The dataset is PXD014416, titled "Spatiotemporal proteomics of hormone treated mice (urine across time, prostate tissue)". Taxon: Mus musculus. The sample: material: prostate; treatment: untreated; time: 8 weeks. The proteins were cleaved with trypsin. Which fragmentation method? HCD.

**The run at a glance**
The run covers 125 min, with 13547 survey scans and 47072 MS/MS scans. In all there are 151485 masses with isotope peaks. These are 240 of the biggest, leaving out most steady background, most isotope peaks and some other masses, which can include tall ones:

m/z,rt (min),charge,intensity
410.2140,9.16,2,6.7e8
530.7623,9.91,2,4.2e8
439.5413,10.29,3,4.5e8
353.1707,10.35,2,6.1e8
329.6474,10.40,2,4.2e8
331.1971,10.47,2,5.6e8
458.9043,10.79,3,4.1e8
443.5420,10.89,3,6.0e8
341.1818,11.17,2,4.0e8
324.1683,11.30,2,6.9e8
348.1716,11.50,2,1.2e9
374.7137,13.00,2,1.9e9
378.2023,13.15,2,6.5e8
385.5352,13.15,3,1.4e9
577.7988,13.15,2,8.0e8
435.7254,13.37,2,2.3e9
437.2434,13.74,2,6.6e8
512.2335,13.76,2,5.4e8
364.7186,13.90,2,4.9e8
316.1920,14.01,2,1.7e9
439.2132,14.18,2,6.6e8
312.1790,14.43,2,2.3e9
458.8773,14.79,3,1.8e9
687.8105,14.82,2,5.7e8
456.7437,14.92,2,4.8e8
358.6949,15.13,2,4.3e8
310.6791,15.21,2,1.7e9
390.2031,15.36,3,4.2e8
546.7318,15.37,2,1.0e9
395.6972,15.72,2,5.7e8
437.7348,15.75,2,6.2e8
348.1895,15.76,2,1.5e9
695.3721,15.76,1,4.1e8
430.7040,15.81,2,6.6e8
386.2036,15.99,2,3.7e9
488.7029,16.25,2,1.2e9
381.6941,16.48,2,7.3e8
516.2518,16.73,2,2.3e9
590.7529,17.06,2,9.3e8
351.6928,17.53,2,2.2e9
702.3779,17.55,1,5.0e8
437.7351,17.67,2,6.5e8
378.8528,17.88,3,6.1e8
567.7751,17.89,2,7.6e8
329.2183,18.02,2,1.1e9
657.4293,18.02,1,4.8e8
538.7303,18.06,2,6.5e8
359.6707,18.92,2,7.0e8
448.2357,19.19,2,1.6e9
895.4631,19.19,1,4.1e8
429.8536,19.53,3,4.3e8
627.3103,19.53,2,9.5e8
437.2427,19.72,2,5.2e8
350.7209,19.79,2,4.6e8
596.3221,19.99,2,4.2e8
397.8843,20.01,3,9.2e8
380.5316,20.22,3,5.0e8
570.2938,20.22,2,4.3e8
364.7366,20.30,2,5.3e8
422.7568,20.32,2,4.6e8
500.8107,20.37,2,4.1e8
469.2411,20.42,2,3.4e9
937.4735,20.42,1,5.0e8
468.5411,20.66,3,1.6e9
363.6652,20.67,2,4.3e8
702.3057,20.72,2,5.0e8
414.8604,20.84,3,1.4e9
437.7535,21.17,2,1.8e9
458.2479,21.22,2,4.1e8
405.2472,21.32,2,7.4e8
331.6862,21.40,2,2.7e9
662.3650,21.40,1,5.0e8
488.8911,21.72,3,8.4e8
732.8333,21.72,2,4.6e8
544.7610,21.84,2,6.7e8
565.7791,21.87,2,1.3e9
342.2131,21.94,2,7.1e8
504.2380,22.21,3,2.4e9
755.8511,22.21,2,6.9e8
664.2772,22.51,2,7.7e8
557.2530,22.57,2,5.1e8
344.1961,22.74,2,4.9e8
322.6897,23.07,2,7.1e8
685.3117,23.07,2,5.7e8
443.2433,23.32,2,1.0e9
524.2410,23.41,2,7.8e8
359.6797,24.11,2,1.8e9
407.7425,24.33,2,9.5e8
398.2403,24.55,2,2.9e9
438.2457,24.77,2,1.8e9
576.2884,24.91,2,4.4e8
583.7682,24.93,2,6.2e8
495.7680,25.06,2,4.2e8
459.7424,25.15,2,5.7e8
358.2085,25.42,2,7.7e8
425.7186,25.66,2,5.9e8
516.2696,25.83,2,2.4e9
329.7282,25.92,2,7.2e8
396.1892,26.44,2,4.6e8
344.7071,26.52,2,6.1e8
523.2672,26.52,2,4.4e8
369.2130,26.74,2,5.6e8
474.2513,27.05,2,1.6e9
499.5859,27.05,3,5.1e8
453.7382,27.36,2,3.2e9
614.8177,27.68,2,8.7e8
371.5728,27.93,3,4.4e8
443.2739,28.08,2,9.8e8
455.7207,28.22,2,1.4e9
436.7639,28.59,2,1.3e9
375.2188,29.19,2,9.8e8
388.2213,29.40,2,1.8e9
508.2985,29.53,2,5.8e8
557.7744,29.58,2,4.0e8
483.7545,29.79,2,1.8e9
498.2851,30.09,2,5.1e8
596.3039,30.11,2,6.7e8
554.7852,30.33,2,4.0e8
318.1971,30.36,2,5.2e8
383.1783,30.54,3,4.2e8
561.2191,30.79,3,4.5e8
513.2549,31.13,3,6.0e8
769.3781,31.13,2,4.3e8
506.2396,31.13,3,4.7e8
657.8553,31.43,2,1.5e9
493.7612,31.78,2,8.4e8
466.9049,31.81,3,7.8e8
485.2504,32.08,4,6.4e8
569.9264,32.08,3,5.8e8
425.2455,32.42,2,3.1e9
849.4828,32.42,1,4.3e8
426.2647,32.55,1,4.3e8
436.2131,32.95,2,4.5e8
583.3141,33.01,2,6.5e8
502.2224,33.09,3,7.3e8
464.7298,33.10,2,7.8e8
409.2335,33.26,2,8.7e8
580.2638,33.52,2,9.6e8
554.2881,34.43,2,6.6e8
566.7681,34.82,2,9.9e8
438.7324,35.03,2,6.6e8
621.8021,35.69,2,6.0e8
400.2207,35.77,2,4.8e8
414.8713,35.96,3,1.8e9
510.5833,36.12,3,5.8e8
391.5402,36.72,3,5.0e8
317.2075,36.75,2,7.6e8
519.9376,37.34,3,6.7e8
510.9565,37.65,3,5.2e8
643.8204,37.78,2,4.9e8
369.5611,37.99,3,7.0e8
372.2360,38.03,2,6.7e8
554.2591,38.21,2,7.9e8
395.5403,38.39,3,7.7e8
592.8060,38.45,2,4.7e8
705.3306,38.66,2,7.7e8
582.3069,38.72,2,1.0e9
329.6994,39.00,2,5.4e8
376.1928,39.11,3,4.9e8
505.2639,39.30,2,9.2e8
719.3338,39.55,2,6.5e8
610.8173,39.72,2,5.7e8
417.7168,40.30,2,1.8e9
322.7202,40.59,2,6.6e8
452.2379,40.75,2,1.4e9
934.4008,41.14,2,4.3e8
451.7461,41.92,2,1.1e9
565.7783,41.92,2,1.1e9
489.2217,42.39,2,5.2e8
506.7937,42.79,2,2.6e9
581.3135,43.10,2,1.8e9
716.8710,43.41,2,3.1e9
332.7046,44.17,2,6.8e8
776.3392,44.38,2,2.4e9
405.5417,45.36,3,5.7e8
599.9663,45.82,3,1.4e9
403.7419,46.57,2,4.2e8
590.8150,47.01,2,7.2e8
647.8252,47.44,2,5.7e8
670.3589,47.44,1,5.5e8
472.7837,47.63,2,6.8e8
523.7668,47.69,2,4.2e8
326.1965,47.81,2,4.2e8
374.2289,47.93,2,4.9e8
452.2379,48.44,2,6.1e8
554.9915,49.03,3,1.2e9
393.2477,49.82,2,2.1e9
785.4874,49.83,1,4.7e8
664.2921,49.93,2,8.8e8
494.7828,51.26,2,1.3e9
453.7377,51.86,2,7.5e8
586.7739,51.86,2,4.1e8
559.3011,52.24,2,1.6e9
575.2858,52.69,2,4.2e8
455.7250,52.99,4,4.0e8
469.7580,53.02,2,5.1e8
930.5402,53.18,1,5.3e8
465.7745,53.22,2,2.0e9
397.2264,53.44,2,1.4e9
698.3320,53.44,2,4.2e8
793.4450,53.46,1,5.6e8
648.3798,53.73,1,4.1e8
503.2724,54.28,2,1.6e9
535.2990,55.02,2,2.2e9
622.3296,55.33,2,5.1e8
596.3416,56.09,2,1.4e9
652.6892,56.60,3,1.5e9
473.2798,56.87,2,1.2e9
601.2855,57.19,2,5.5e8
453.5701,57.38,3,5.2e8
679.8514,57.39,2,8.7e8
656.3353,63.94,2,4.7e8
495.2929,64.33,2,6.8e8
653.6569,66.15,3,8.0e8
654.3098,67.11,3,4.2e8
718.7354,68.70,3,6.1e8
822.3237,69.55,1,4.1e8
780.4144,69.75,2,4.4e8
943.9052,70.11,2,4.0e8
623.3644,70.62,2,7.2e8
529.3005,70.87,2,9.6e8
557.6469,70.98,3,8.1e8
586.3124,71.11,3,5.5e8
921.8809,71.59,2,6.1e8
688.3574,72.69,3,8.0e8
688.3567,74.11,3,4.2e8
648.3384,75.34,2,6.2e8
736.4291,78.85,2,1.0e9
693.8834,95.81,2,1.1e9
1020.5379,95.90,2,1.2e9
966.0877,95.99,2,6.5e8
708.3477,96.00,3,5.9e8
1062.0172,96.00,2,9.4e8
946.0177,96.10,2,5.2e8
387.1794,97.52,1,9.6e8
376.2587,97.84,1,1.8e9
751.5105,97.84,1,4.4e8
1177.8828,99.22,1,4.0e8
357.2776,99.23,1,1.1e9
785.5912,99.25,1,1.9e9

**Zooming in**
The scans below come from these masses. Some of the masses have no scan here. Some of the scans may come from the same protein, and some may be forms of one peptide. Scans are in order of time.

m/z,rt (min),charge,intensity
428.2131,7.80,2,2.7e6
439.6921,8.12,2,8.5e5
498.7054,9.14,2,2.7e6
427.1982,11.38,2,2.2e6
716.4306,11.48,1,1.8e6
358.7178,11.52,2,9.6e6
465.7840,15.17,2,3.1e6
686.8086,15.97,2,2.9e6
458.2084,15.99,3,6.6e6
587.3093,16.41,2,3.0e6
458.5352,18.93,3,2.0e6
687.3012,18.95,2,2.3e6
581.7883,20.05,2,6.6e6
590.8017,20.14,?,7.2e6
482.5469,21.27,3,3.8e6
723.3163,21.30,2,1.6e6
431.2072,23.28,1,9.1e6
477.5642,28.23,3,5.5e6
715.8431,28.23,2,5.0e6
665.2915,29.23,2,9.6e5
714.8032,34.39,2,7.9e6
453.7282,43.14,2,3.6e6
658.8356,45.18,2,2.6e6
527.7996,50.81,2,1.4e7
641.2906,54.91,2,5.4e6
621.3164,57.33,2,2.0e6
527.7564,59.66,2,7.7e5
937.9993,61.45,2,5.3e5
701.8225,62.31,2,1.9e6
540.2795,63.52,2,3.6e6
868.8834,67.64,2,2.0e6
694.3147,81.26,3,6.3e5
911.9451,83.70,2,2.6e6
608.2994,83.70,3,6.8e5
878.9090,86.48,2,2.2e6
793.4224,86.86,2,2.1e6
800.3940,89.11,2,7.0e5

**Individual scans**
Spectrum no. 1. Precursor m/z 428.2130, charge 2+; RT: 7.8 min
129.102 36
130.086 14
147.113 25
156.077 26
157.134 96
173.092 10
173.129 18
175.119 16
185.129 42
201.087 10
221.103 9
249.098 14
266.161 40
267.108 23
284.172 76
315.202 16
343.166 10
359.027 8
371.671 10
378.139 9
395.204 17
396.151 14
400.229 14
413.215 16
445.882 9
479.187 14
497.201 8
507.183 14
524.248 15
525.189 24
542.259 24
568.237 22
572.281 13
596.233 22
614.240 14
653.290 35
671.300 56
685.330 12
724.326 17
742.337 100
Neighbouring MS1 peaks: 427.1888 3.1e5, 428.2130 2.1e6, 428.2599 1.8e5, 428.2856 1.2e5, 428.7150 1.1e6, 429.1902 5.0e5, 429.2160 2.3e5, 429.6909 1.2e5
Identified fragments: 129.10: y1-H2O, 130.09: y1-NH3, 147.11: y1, 157.13: a2, 173.09: int(AE-CO), 185.13: b2, 201.09: int(AE), 249.10: int(EH-H2O), 266.16: y2-H2O, 267.11: int(EH), 284.17: y2, 371.67: y6^2, 378.14: int(EEH-H2O), 395.20: y3-H2O, 396.15: int(EEH), 413.22: y3, 524.25: y4-H2O, 542.26: y4, 653.29: y5-H2O, 671.30: y5, 724.33: y6-H2O, 742.34: y6
ID: LAEEEHK
Estimated confidence: secure, 99%

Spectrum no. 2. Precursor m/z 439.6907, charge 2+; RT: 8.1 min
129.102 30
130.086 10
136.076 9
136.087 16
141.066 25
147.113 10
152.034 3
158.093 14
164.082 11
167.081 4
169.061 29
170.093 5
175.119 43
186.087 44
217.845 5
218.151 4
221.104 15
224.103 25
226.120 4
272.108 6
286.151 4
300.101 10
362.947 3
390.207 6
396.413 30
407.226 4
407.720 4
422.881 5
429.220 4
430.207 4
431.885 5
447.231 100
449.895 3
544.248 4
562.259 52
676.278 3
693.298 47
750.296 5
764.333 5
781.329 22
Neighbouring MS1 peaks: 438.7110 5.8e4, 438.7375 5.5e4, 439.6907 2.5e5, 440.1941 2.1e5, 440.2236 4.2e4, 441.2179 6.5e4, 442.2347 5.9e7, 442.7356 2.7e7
Identified fragments: 158.09: a2, 169.06: b2-NH3, 175.12: y1, 186.09: b2, 286.15: y2-NH3, 300.10: b3-NH3, 390.21: y3, 429.22: y4-H2O, 430.21: y4-NH3, 447.23: y4, 544.25: y5-H2O, 562.26: y5, 676.28: y6-NH3, 693.30: y6
ID: ANMDGSQR
Estimated confidence: secure, 99%

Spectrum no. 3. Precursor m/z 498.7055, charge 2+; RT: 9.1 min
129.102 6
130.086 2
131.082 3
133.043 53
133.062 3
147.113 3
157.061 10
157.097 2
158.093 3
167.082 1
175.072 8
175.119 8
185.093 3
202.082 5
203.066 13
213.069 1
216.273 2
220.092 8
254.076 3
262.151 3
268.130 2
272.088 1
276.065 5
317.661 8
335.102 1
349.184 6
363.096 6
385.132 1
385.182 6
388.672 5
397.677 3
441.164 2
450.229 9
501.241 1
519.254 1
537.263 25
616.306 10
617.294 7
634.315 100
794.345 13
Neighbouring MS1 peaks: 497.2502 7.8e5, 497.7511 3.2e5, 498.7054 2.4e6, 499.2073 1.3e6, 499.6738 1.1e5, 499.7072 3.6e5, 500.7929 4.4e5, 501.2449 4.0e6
Identified fragments: 133.04: immonium C(cam), 157.10: int(PS-CO), 158.09: y1-NH3, 167.08: int(PS-H2O), 175.07: a2, 175.12: y1, 185.09: int(PS), 203.07: b2, 262.15: y2, 276.07: int(DC[Carbamidomethyl]), 317.66: y6^2, 335.10: a3, 349.18: y3, 363.10: b3, 388.67: y7-H2O^2, 397.68: y7^2, 450.23: y4, 519.25: y5-H2O, 537.26: y5, 616.31: y6-H2O, 617.29: y6-NH3, 634.32: y6, 794.35: y7
ID: SDC[Carbamidomethyl]PSTSSR
Estimated confidence: secure, 99%

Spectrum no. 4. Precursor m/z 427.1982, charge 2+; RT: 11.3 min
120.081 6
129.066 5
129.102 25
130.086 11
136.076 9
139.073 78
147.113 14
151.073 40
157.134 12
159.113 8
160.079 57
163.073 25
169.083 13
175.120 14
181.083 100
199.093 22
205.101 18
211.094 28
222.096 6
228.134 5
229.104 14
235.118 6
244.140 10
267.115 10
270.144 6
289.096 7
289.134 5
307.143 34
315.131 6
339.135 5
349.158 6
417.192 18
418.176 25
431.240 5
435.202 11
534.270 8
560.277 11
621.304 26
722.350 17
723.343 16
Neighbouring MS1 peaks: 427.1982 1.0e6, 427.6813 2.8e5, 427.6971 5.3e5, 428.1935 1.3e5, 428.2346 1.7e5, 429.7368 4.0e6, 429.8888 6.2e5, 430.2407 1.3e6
Identified fragments: 129.10: y1-H2O, 130.09: y1-NH3, 147.11: y1, 205.10: a2, 289.13: y2-H2O, 307.14: y2, 417.19: y3-H2O, 418.18: y3-NH3, 435.20: y3, 534.27: y4, 621.30: y5, 722.35: y6
ID: MTSVQC[Carbamidomethyl]K
Estimated confidence: secure, 99%

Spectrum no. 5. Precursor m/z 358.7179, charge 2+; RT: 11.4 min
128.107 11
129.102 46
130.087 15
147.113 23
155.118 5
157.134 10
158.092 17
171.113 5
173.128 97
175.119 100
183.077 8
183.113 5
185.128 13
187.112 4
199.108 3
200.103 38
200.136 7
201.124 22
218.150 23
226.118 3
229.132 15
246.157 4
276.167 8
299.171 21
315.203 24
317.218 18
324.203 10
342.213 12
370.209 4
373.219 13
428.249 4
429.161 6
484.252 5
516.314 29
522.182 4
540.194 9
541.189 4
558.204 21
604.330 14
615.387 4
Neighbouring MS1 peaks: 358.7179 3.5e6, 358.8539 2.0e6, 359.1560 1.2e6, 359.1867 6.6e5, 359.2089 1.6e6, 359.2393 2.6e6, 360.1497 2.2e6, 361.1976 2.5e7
Identified fragments: 129.10: y1-H2O, 130.09: y1-NH3, 147.11: y1, 173.13: a2, 183.11: b2-H2O, 201.12: b2, 218.15: y2, 299.17: int(VAQ), 317.22: y3, 370.21: int(AQVA), 428.25: y4-NH3, 516.31: y5, 615.39: y6
ID: TVAQVAK
Estimated confidence: secure, 99%

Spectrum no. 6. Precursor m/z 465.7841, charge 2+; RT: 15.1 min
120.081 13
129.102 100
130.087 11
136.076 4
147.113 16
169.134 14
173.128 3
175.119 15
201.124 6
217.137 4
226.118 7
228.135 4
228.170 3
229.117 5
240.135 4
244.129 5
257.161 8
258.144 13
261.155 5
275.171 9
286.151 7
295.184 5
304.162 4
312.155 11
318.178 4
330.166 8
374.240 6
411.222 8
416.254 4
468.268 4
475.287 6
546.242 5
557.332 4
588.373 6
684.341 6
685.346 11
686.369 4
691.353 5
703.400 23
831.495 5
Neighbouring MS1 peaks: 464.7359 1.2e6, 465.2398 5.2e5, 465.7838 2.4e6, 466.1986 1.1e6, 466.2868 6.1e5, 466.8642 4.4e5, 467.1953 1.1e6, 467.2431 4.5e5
Identified fragments: 129.10: y1-H2O, 130.09: y1-NH3, 147.11: y1, 228.17: b2, 257.16: y2-H2O, 258.14: y2-NH3, 275.17: y2, 312.16: int(DLT-H2O), 330.17: int(DLT), 374.24: y3, 416.25: y7^2, 475.29: y4, 557.33: b5, 588.37: y5, 686.37: y6-NH3, 703.40: y6, 831.50: y7
ID: VKDLTVQK
Estimated confidence: secure, 99%

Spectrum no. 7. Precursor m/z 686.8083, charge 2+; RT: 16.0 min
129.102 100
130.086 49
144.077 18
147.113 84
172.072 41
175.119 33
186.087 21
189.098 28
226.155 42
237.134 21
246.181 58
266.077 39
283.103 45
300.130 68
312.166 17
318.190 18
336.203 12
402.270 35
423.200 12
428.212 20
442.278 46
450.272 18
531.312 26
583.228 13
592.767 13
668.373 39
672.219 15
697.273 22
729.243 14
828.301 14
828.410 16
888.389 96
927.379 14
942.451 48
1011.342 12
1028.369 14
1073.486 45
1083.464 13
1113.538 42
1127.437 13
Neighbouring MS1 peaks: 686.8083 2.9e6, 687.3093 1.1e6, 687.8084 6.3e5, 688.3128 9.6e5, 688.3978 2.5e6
Identified fragments: 129.10: y1-H2O, 130.09: y1-NH3, 144.08: a2, 147.11: y1, 172.07: b2, 186.09: int(GQ), 246.18: y2, 283.10: b3-NH3, 300.13: b3, 402.27: y4, 423.20: int(HEGV), 531.31: y5, 592.77: y10-NH3^2, 668.37: y6, 828.41: y7, 942.45: y8, 1011.34: b9-NH3, 1028.37: b9, 1073.49: y9, 1127.44: b10
ID: NGQMNC[Carbamidomethyl]HEGVVK
Estimated confidence: secure, 99%

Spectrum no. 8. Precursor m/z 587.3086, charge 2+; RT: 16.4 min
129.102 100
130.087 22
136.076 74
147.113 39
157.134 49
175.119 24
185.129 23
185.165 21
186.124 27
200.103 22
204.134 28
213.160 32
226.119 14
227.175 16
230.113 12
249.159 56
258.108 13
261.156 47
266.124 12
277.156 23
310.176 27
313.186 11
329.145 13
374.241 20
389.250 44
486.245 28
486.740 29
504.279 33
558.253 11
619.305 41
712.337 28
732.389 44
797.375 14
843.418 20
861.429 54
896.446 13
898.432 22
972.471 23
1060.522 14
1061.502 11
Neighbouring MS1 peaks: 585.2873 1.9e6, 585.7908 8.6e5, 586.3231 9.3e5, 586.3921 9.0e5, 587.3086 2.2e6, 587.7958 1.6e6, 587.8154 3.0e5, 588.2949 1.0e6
Identified fragments: 129.10: y1-H2O, 130.09: y1-NH3, 147.11: y1, 157.13: a2, 185.13: b2, 186.12: y2-H2O, 200.10: int(AQ), 204.13: y2, 230.11: int(QE-CO), 258.11: int(QE), 313.19: b3, 329.15: int(AQE), 389.25: y4, 486.25: y9-H2O^2, 486.74: y9-NH3^2, 504.28: y5, 619.31: y6, 732.39: y7, 843.42: y8-H2O, 861.43: y8, 972.47: y9-NH3, 1060.52: y10
ID: LAQELDDGKGK
Estimated confidence: secure, 99%

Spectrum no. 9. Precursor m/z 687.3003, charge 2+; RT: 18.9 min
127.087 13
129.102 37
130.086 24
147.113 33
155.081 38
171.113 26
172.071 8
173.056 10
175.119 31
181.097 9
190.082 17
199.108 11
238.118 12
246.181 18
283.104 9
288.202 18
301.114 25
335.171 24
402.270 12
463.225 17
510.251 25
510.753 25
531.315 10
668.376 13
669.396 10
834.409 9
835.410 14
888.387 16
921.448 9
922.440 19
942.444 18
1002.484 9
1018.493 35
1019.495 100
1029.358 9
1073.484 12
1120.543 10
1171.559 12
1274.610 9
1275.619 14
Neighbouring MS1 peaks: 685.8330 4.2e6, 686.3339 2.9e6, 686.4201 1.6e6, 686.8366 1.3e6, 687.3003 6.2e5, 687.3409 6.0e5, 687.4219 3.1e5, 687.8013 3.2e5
Compared with scan 7, this peptide measures about 0.98 Da heavier. The peaks in common include scan 7's y1, y2, y4, y5, y6, y8 and y9. Moved by the same mass: scan 7's b2 to 173.06, b3 to 301.11, b9 to 1029.36.
Identified fragments: 129.10: y1-H2O, 130.09: y1-NH3, 147.11: y1, 173.06: b2, 246.18: y2, 283.10: b3-H2O, 301.11: b3, 402.27: y4, 531.32: y5, 668.38: y6, 942.44: y8, 1029.36: b9, 1073.48: y9
ID: N[Deamidated]GQMNC[Carbamidomethyl]HEGVVK
Estimated confidence: probable, 90%
Not ruled out: NGQ[Deamidated]MNC[Carbamidomethyl]HEGVVK [outside chance, 5%]
Same sequence; the site is what is uncertain.

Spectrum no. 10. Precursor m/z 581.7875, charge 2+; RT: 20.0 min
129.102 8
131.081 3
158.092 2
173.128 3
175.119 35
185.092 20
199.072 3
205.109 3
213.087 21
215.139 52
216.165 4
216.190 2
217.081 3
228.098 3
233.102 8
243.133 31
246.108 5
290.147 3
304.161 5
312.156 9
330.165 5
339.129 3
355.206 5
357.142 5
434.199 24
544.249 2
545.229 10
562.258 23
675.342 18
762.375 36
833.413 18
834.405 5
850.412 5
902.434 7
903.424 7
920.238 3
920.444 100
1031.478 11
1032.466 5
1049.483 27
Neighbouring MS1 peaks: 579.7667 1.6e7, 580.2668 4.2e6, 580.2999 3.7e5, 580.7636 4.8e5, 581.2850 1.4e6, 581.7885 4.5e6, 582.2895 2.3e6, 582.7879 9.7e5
Identified fragments: 158.09: y1-NH3, 175.12: y1, 199.07: int(ES-H2O), 215.14: a2, 217.08: int(ES), 228.10: int(SAS-H2O), 243.13: b2, 246.11: int(SAS), 290.15: y2, 312.16: b3-H2O, 330.17: b3, 434.20: y4, 544.25: y5-H2O, 545.23: y5-NH3, 562.26: y5, 675.34: y6, 762.38: y7, 833.41: y8, 902.43: y9-H2O, 903.42: y9-NH3, 920.44: y9, 1031.48: y10-H2O, 1032.47: y10-NH3, 1049.48: y10
ID: IESASLQGSDR
Estimated confidence: secure, 99%

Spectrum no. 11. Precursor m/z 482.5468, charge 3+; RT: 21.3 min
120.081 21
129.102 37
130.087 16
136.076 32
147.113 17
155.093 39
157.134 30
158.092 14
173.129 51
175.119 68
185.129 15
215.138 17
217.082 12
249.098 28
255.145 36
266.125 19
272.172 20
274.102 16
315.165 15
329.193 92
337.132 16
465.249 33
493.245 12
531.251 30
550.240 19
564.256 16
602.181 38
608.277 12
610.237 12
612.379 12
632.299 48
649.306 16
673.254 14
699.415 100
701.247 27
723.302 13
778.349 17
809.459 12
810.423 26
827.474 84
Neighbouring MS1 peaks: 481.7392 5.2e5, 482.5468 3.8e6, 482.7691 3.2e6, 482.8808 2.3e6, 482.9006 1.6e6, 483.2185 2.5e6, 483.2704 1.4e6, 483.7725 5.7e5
Identified fragments: 158.09: y1-NH3, 175.12: y1, 255.15: y2-NH3, 272.17: y2, 329.19: y3, 531.25: y5, 602.18: b5, 632.30: y6, 673.25: a6, 701.25: b6
ID: C[Carbamidomethyl]SHGC[Carbamidomethyl]VLTSDGPR
Estimated confidence: secure, 99%

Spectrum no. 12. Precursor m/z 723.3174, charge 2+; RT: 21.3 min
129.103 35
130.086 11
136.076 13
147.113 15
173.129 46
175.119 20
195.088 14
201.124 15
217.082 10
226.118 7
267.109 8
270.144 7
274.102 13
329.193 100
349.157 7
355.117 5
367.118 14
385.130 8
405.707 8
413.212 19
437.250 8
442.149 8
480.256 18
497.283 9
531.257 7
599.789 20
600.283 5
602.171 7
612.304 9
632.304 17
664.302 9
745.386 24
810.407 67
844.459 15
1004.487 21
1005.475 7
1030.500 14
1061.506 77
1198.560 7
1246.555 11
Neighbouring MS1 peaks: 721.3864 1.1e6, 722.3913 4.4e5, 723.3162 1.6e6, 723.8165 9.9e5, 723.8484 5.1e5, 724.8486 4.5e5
The same neutral mass as scan 11, at another charge and at about the same time. The peaks in common include scan 11's b5, y1, y3, y5 and y6.
Identified fragments: 175.12: y1, 195.09: int(HG), 329.19: y3, 355.12: int(HGC[Carbamidomethyl]), 367.12: b3-H2O, 385.13: b3, 442.15: b4, 531.26: y5, 599.79: y11^2, 602.17: b5, 632.30: y6, 745.39: y7, 844.46: y8, 1004.49: y9, 1061.51: y10, 1198.56: y11
ID: C[Carbamidomethyl]SHGC[Carbamidomethyl]VLTSDGPR
Estimated confidence: secure, 99%

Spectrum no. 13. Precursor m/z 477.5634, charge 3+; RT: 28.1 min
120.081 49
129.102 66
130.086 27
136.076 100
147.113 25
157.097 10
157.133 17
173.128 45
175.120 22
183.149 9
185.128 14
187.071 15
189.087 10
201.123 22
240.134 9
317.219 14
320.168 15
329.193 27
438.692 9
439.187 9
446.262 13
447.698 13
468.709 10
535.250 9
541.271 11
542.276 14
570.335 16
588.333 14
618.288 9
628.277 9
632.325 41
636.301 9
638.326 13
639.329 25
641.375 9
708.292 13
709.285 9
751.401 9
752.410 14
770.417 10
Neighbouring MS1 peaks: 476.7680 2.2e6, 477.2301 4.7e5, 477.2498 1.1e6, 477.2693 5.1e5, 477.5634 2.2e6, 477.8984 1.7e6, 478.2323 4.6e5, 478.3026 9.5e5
Identified fragments: 120.08: b2-H2O^2, 129.10: y1-H2O, 130.09: y1-NH3, 136.08: immonium Y, 147.11: y1, 240.13: b2-NH3, 317.22: y3, 446.26: y4, 535.25: b4, 618.29: b5-H2O, 632.33: y6, 636.30: b5
ID: KQYDTYGEEGLK
Estimated confidence: secure, 99%

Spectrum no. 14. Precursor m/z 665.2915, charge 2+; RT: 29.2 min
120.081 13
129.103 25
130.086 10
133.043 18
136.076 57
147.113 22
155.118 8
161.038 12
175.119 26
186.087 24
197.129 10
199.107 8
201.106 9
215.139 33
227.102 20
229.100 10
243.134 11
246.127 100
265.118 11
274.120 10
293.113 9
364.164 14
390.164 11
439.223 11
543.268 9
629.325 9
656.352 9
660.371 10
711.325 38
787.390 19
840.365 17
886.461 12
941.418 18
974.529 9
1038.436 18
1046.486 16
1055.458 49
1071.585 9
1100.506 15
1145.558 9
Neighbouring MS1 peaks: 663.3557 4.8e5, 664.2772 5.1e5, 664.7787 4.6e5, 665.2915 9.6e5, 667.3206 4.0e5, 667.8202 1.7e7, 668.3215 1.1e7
Identified fragments: 133.04: a1, 136.08: immonium Y, 175.12: y1, 246.13: a2, 274.12: b2, 711.33: y6, 840.37: y7, 941.42: y8, 1038.44: y9-NH3, 1055.46: y9
ID: C[Carbamidomethyl]INTEGGYVC[Carbamidomethyl]R at M+1
Estimated confidence: secure, 99%

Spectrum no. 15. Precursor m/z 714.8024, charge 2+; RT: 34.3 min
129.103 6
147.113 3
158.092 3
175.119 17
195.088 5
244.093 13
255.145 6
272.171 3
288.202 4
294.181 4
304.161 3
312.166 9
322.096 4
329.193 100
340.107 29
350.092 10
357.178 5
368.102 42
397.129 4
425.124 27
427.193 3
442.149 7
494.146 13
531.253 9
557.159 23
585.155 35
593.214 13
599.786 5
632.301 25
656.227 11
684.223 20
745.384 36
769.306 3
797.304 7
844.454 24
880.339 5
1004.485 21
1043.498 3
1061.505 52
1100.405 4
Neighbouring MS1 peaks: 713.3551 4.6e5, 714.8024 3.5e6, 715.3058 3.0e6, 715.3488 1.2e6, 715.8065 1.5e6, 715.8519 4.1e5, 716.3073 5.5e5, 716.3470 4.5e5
Against scan 11, the neutral mass is about 17.03 Da lighter. Shared peaks include scan 11's y1, y2, y3, y5 and y6. Moved by the same mass: scan 11's b5 to 585.16, b6 to 684.22.
Identified fragments: 158.09: y1-NH3, 175.12: y1, 195.09: int(HG), 255.15: y2-NH3, 272.17: y2, 312.17: y3-NH3, 329.19: y3, 340.11: a3, 350.09: b3-H2O, 368.10: b3, 397.13: a4, 425.12: b4, 427.19: y4-NH3, 442.15: int(SHGC[Carbamidomethyl]), 531.25: y5, 557.16: a5, 585.16: b5, 599.79: y11^2, 632.30: y6, 656.23: a6, 684.22: b6, 745.38: y7, 797.30: b7, 844.45: y8, 880.34: b8-H2O, 1004.49: y9, 1043.50: y10-H2O, 1061.51: y10, 1100.41: b10
ID: C[Pyro-carbamidomethyl]SHGC[Carbamidomethyl]VLTSDGPR
Estimated confidence: favoured, 75%
Not ruled out: other [outside chance, 25%]

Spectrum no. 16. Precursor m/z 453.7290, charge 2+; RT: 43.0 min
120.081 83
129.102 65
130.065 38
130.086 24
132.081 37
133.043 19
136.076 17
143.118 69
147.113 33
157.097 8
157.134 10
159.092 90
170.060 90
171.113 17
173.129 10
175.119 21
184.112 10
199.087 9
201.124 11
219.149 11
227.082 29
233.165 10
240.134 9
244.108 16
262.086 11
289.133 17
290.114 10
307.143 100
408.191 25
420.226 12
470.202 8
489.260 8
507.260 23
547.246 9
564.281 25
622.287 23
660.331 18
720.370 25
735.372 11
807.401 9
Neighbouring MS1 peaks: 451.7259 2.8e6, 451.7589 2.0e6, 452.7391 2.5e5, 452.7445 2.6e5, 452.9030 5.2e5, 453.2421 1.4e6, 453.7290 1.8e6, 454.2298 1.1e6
Identified fragments: 129.10: y1-H2O, 130.09: y1-NH3, 133.04: immonium C(cam), 147.11: y1, 159.09: immonium W, 244.11: b2, 289.13: y2-H2O, 290.11: y2-NH3, 307.14: y2, 420.23: y3, 507.26: y4, 564.28: y5, 720.37: y7
ID: WGVGSIC[Carbamidomethyl]K
Estimated confidence: secure, 99%

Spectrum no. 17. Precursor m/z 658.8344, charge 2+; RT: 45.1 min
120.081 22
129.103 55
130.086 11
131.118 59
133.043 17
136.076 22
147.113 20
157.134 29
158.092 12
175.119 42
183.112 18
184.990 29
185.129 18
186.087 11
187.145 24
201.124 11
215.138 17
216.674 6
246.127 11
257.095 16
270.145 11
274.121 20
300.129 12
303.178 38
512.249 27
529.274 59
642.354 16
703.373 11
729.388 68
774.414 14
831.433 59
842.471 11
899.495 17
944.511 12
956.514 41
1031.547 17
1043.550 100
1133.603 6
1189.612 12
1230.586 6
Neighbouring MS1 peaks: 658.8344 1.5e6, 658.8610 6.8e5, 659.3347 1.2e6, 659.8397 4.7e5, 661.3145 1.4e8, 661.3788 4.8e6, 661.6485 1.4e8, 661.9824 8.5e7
Identified fragments: 133.04: immonium C(cam), 158.09: y1-NH3, 175.12: y1, 183.11: int(IS-H2O), 201.12: int(IS), 246.13: a2, 274.12: b2, 303.18: y2, 512.25: y4-NH3, 529.27: y4, 642.35: y5, 729.39: y6, 842.47: y7, 899.50: y8, 956.51: y9, 1043.55: y10
ID: LC[Carbamidomethyl]SGGISLPEQR
Estimated confidence: secure, 99%
Another precursor seems to contribute: LATSLGASEQALR, 2+, precursor 658.86. Ions: 185.13: b2, 703.37: y6, 774.41: y7, 831.43: y8, 944.51: y9, 1031.55: y10

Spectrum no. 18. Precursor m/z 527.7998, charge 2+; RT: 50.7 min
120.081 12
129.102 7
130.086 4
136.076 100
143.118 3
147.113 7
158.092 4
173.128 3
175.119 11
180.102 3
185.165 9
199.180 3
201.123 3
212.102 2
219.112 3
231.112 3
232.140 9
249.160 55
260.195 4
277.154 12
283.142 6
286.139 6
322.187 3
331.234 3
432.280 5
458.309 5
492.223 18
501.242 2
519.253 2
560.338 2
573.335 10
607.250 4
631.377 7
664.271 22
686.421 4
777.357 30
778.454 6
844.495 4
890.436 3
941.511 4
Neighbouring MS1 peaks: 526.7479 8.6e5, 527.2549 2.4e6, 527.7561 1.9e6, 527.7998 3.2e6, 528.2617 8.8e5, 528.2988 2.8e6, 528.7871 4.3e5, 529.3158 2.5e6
Identified fragments: 120.08: immonium F, 129.10: y1-H2O, 130.09: y1-NH3, 136.08: immonium Y, 147.11: y1, 219.11: int(FA), 249.16: a2, 260.20: y2, 277.15: b2, 331.23: y3, 432.28: y4, 560.34: y5, 631.38: y6, 778.45: y7, 941.51: y8
ID: IYFAQTALK
Estimated confidence: secure, 99%
Another precursor seems to contribute: YLLGDMEGR, 2+, precursor 527.26. Ions: 175.12: y1, 232.14: y2, 492.22: y4, 607.25: y5, 664.27: y6, 777.36: y7, 890.44: y8

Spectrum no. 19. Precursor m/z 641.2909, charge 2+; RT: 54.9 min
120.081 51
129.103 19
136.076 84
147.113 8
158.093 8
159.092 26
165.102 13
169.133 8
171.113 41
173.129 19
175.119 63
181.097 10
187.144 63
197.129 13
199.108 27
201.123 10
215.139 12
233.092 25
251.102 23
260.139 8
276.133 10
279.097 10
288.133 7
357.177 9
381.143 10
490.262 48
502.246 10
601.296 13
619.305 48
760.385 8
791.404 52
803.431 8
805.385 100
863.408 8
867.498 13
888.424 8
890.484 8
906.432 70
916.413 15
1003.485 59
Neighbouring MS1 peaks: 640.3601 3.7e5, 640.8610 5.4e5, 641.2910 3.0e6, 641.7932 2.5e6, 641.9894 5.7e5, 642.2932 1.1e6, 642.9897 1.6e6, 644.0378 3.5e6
Identified fragments: 136.08: immonium Y, 158.09: y1-NH3, 159.09: immonium W, 171.11: int(PT-CO), 173.13: int(SL-CO), 175.12: y1, 181.10: int(PT-H2O), 199.11: int(PT), 201.12: int(SL), 251.10: a2, 260.14: int(TW-CO), 279.10: b2, 288.13: int(TW), 490.26: y4, 502.25: y8^2, 601.30: y5-H2O, 619.31: y5, 805.39: y6, 888.42: y7-H2O, 906.43: y7, 1003.49: y8
ID: YDPTWESLDR
Estimated confidence: secure, 99%

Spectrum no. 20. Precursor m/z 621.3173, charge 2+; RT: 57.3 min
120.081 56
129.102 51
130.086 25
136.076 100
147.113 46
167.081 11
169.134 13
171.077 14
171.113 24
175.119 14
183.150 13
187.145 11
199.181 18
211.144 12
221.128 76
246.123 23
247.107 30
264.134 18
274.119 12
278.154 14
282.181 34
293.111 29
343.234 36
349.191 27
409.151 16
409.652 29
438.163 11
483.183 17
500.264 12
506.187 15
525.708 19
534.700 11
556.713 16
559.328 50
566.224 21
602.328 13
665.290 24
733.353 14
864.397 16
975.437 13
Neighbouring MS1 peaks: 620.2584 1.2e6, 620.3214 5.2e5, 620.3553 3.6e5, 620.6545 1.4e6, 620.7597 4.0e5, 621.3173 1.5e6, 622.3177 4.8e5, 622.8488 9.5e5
Identified fragments: 129.10: y1-H2O, 130.09: y1-NH3, 136.08: immonium Y, 147.11: y1, 264.13: a2, 274.12: b2-H2O, 278.15: y2, 282.18: int(PIA), 349.19: y3, 438.16: b3-NH3, 559.33: y5, 566.22: b4-H2O, 665.29: b5-H2O
ID: QYYEVPIAMK
Estimated confidence: probable, 90%

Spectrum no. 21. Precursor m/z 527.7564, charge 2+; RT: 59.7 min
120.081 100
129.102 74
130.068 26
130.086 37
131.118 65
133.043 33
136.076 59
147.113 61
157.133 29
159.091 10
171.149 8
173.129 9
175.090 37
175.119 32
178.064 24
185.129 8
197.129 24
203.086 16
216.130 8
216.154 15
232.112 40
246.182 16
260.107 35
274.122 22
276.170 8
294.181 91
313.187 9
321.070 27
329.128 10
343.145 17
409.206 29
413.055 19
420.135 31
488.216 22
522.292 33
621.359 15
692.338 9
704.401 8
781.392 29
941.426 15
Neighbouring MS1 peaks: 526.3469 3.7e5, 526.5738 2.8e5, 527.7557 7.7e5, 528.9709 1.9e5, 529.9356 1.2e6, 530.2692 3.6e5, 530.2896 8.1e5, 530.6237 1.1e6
Identified fragments: 120.08: immonium F, 129.10: y1-H2O, 130.09: y1-NH3, 133.04: immonium C(cam), 147.11: y1, 274.12: b2, 276.17: y2-H2O, 294.18: y2, 409.21: y3, 420.14: int(C[Carbamidomethyl]C[Carbamidomethyl]V), 488.22: int(C[Carbamidomethyl]VLD), 522.29: y4, 621.36: y5, 781.39: y6, 941.43: y7
ID: LC[Carbamidomethyl]C[Carbamidomethyl]VLDFK
Estimated confidence: secure, 99%

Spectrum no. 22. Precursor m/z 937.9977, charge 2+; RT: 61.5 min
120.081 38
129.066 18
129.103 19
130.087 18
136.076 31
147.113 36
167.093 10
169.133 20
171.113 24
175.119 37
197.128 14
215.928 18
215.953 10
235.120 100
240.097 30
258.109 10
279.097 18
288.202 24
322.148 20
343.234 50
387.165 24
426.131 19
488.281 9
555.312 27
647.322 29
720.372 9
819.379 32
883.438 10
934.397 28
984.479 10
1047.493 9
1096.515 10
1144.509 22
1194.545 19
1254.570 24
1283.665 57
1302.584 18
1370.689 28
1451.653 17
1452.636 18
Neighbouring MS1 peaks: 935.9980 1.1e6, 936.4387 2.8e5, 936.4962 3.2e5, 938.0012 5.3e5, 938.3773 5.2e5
Identified fragments: 129.10: y1-H2O, 130.09: y1-NH3, 147.11: y1, 171.11: b2, 322.15: int(PHS), 343.23: y3, 555.31: y5, 1283.67: y12, 1370.69: y13
ID: VAVPHSPGLC[Carbamidomethyl]TSLPDPVK at M+1
Estimated confidence: probable, 90%

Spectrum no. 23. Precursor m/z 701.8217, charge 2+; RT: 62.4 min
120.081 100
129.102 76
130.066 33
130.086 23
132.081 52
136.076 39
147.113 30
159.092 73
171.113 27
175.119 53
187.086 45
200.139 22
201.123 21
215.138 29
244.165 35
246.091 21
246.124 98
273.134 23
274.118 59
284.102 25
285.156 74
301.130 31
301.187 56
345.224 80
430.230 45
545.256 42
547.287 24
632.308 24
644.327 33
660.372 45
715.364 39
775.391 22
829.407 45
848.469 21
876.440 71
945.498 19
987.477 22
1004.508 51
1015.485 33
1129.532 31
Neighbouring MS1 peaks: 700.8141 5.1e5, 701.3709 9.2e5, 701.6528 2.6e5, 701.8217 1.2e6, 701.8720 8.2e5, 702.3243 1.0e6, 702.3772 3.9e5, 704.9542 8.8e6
Identified fragments: 129.10: y1-H2O, 130.09: y1-NH3, 147.11: y1, 159.09: immonium W, 244.17: y2, 246.12: a2, 274.12: b2, 301.19: y3, 430.23: y4, 545.26: y5, 644.33: y6, 715.36: y7, 829.41: y8, 1015.49: y9, 1129.53: y10
ID: SWNWNAVDEGPK
Estimated confidence: secure, 99%
Another precursor seems to contribute: IGNLQTDLSDGLR, 2+, precursor 701.37. Ions: 171.11: b2, 175.12: y1, 285.16: b3, 345.22: y3, 547.29: y5, 660.37: y6, 775.39: y7, 876.44: y8, 1004.51: y9

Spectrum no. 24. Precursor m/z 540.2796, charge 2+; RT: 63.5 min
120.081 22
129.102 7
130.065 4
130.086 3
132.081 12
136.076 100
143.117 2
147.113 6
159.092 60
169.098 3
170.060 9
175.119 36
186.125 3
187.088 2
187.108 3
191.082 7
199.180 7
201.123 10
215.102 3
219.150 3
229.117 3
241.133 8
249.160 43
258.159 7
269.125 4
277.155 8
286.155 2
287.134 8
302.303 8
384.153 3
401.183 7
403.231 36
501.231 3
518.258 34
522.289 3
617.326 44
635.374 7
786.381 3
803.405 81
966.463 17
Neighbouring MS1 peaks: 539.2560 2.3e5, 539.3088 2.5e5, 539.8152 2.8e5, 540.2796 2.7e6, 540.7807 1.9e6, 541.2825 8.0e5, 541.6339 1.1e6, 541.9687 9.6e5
Identified fragments: 136.08: immonium Y, 159.09: immonium W, 175.12: y1, 187.11: int(VD-CO), 201.12: int(VE-CO), 215.10: int(VD), 229.12: int(VE), 249.16: a2, 258.16: int(WV-CO), 277.16: b2, 286.16: int(WV), 287.13: y2-NH3, 401.18: int(WVD), 403.23: y3, 501.23: y4-NH3, 518.26: y4, 617.33: y5, 786.38: y6-NH3, 803.41: y6, 966.46: y7
ID: LYWVDVER
Estimated confidence: secure, 99%

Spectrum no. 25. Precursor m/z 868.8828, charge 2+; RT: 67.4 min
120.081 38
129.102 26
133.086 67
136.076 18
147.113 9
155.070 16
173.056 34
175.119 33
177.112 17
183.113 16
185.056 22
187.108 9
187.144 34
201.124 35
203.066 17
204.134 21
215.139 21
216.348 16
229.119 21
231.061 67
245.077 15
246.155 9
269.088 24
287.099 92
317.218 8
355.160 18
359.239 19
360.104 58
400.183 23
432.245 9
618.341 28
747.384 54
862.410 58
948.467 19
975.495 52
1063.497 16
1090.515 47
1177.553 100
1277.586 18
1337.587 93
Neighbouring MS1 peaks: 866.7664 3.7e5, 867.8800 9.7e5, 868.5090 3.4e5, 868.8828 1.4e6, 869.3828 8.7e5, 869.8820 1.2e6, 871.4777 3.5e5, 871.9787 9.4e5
Identified fragments: 173.06: b2, 175.12: y1, 185.06: int(SD-H2O), 201.12: int(DI-CO), 203.07: int(SD), 229.12: int(DI), 245.08: int(DE), 246.16: y2, 269.09: b3-H2O, 287.10: b3, 359.24: y3, 400.18: b4, 618.34: y5, 747.38: y6, 862.41: y7, 975.50: y8, 1090.52: y9, 1177.55: y10, 1337.59: y11
ID: DGNLC[Carbamidomethyl]SDIDEC[Carbamidomethyl]VLAR
Estimated confidence: secure, 99%

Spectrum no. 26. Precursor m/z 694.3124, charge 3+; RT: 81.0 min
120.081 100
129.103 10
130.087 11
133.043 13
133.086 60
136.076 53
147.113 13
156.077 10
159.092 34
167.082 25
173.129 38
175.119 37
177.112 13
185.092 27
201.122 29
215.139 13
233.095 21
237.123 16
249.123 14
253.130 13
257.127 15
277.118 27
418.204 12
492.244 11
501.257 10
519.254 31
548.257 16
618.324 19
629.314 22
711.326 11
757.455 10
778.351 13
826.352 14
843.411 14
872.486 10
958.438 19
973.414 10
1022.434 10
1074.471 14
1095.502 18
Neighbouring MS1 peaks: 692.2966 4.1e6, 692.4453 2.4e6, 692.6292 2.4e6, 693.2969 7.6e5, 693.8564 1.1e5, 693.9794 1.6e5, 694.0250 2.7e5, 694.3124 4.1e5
Identified fragments: 129.10: y1-H2O, 130.09: y1-NH3, 133.04: immonium C(cam), 136.08: immonium Y, 147.11: y1, 201.12: y2-NH3
ID: YIRC[Carbamidomethyl]TSYNIPC[Carbamidomethyl]TSDMAK at M+1
Estimated confidence: outside chance, 30%
Not ruled out: EMFEITGLHDVDQGWM[Oxidation]R at M+1 [outside chance, 10%]; other [uncertain, 60%]
Different peptides fit this precursor.

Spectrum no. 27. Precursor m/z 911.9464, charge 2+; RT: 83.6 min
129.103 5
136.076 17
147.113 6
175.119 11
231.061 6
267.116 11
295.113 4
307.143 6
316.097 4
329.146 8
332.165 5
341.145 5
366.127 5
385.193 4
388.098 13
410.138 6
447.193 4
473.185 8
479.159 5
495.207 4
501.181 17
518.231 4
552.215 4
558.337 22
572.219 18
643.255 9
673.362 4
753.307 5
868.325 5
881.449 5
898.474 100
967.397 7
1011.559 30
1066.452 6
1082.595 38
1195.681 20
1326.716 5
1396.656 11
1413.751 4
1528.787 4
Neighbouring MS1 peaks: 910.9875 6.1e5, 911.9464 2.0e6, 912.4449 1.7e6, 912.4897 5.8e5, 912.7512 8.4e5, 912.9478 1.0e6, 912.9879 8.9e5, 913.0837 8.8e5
Identified fragments: 136.08: immonium Y, 175.12: y1, 267.12: a2, 295.11: b2, 332.17: int(SML), 341.15: int(PQD), 366.13: int(YDS), 410.14: b3, 447.19: int(DSML), 479.16: b4-H2O, 558.34: y5, 673.36: y6, 881.45: y8-NH3, 898.47: y8, 1011.56: y9, 1082.60: y10, 1195.68: y11, 1326.72: y12, 1413.75: y13, 1528.79: y14
ID: MYDSMLALPQDLQAAR
Estimated confidence: secure, 99%

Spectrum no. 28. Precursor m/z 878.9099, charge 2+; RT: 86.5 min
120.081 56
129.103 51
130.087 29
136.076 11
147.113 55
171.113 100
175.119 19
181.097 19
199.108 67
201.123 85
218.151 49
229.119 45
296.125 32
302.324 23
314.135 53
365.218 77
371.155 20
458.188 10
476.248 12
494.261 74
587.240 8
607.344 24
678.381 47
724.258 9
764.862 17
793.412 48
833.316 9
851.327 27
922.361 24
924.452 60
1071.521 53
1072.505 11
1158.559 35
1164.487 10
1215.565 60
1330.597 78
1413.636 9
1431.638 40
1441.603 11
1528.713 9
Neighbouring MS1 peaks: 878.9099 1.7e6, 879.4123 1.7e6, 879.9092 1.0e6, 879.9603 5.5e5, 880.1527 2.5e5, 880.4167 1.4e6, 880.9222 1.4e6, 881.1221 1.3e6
Identified fragments: 120.08: immonium F, 129.10: y1-H2O, 130.09: y1-NH3, 147.11: y1, 171.11: int(PT-CO), 181.10: int(PT-H2O), 199.11: int(PT), 201.12: a2, 218.15: y2, 229.12: b2, 296.13: int(PTD-H2O), 314.14: int(PTD), 365.22: y3, 371.16: int(PTDG), 458.19: int(PTDGS), 476.25: y4-H2O, 494.26: y4, 607.34: y5, 678.38: y6, 764.86: y14^2, 793.41: y7, 924.45: y8, 1071.52: y9, 1158.56: y10, 1215.57: y11, 1330.60: y12, 1413.64: y13-H2O, 1431.64: y13, 1528.71: y14
ID: VEPTDGSFMDAIEFAK
Estimated confidence: secure, 99%

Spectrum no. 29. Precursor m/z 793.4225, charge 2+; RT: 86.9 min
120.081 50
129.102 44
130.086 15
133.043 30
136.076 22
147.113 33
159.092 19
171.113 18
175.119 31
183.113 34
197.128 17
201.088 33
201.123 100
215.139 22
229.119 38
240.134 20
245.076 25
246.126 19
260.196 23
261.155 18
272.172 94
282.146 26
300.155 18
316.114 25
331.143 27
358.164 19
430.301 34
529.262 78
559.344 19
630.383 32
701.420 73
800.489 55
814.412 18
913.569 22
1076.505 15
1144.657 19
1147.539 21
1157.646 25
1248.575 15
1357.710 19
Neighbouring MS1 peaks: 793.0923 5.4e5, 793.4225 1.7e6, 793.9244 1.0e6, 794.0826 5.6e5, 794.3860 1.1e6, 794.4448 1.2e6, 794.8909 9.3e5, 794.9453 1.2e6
Identified fragments: 129.10: y1-H2O, 130.09: y1-NH3, 147.11: y1, 171.11: int(VA), 201.09: int(AE), 201.12: a2, 229.12: b2, 245.08: int(ED), 260.20: y2, 282.15: b3-H2O, 300.16: b3, 316.11: int(AED), 358.16: int(DEL), 430.30: y4, 559.34: y5, 630.38: y6, 701.42: y7, 800.49: y8, 913.57: y9, 1157.65: y11, 1357.71: y13
ID: EVAEDELVAAEGLLK
Estimated confidence: secure, 99%

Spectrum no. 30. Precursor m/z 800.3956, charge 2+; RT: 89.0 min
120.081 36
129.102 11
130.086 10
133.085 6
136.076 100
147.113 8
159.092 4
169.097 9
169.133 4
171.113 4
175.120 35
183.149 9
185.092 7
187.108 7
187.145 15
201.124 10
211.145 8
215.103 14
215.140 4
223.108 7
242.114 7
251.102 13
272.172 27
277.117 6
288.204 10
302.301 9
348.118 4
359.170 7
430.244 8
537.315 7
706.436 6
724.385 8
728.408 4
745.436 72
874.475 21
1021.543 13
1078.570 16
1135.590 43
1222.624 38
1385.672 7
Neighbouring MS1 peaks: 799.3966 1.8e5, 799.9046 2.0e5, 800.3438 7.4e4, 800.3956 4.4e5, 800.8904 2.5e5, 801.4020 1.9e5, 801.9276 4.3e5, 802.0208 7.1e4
Identified fragments: 120.08: immonium F, 136.08: immonium Y, 175.12: y1, 187.11: a2, 215.10: b2, 223.11: int(YS-CO), 251.10: int(YS), 277.12: int(FE), 288.20: y2, 359.17: int(PFN), 728.41: y6-NH3, 745.44: y6, 874.48: y7, 1021.54: y8, 1078.57: y9, 1135.59: y10, 1222.62: y11, 1385.67: y12
ID: VDYSGGFEPFNVLR
Estimated confidence: secure, 99%

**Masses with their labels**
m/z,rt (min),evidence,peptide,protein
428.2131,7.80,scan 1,LAEEEHK,Fkbp4
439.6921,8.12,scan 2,ANMDGSQR,Egf
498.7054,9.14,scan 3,SDC[Carbamidomethyl]PSTSSR,Egf
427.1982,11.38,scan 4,MTSVQC[Carbamidomethyl]K,Rnase4
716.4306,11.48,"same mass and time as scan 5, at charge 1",TVAQVAK,Chid1
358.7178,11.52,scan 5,TVAQVAK,Chid1
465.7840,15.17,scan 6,VKDLTVQK,Dars1
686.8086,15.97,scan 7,NGQMNC[Carbamidomethyl]HEGVVK,Rnase4
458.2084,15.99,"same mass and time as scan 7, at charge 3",NGQMNC[Carbamidomethyl]HEGVVK,Rnase4
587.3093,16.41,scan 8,LAQELDDGKGK,Pgm3
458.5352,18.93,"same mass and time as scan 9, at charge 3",N[Deamidated]GQMNC[Carbamidomethyl]HEGVVK (site uncertain),Rnase4
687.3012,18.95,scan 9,N[Deamidated]GQMNC[Carbamidomethyl]HEGVVK (site uncertain),Rnase4
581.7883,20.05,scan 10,IESASLQGSDR,Egf
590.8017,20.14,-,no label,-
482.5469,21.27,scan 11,C[Carbamidomethyl]SHGC[Carbamidomethyl]VLTSDGPR,Egf
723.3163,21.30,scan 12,C[Carbamidomethyl]SHGC[Carbamidomethyl]VLTSDGPR,Egf
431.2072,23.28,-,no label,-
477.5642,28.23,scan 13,KQYDTYGEEGLK,Dnajb11
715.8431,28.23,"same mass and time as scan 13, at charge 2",KQYDTYGEEGLK,Dnajb11
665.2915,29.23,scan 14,C[Carbamidomethyl]INTEGGYVC[Carbamidomethyl]R at M+1,Egf
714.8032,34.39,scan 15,C[Pyro-carbamidomethyl]SHGC[Carbamidomethyl]VLTSDGPR (uncertain),"Egf, if the peptide is right"
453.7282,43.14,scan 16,WGVGSIC[Carbamidomethyl]K,Fuca2
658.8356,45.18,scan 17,LC[Carbamidomethyl]SGGISLPEQR,Elapor1
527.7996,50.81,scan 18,IYFAQTALK,Egf
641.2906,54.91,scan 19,YDPTWESLDR,Fuca2
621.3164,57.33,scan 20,QYYEVPIAMK,Ccdc80
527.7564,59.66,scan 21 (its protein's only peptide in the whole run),LC[Carbamidomethyl]C[Carbamidomethyl]VLDFK,Defb22 (rests on one peptide)
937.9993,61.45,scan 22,VAVPHSPGLC[Carbamidomethyl]TSLPDPVK at M+1,Elapor1
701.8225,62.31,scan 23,SWNWNAVDEGPK,Fuca2
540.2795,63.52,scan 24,LYWVDVER,Egf
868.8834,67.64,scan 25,DGNLC[Carbamidomethyl]SDIDEC[Carbamidomethyl]VLAR,Egf
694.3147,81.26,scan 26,YIRC[Carbamidomethyl]TSYNIPC[Carbamidomethyl]TSDMAK at M+1 (only a guess),-
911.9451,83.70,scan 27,MYDSMLALPQDLQAAR,Cldn4
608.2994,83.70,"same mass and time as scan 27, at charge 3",MYDSMLALPQDLQAAR,Cldn4
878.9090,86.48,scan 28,VEPTDGSFMDAIEFAK,Adhfe1
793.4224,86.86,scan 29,EVAEDELVAAEGLLK,Lama2
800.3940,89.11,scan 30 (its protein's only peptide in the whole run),VDYSGGFEPFNVLR,Mre11 (rests on one peptide)

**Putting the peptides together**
- Scans 2, 3, 10, 11, 12, 14, 18, 24 and 25: 8 peptides of Pro-epidermal growth factor (Egf, P01132). These scans cover residues 95-102, 414-426, 532-540, 545-552, 629-639 and 871-905 of its 1217 residues. Scan 15 may belong here too.
- Scans 4, 7 and 9: 2 peptides of Ribonuclease 4 (Rnase4, Q9JJH1). These scans cover residues 63-69 and 95-106 of its 148 residues.
- Scans 16, 19 and 23: 3 peptides of Plasma alpha-L-fucosidase (Fuca2, Q99KR8). These scans cover residues 28-37, 141-152 and 257-264 of its 461 residues.
- Scans 17 and 22: 2 peptides of Endosome/lysosome-associated apoptosis and autophagy regulator 1 (Elapor1, A2AFS3). These scans cover residues 70-87 and 883-894 of its 1009 residues.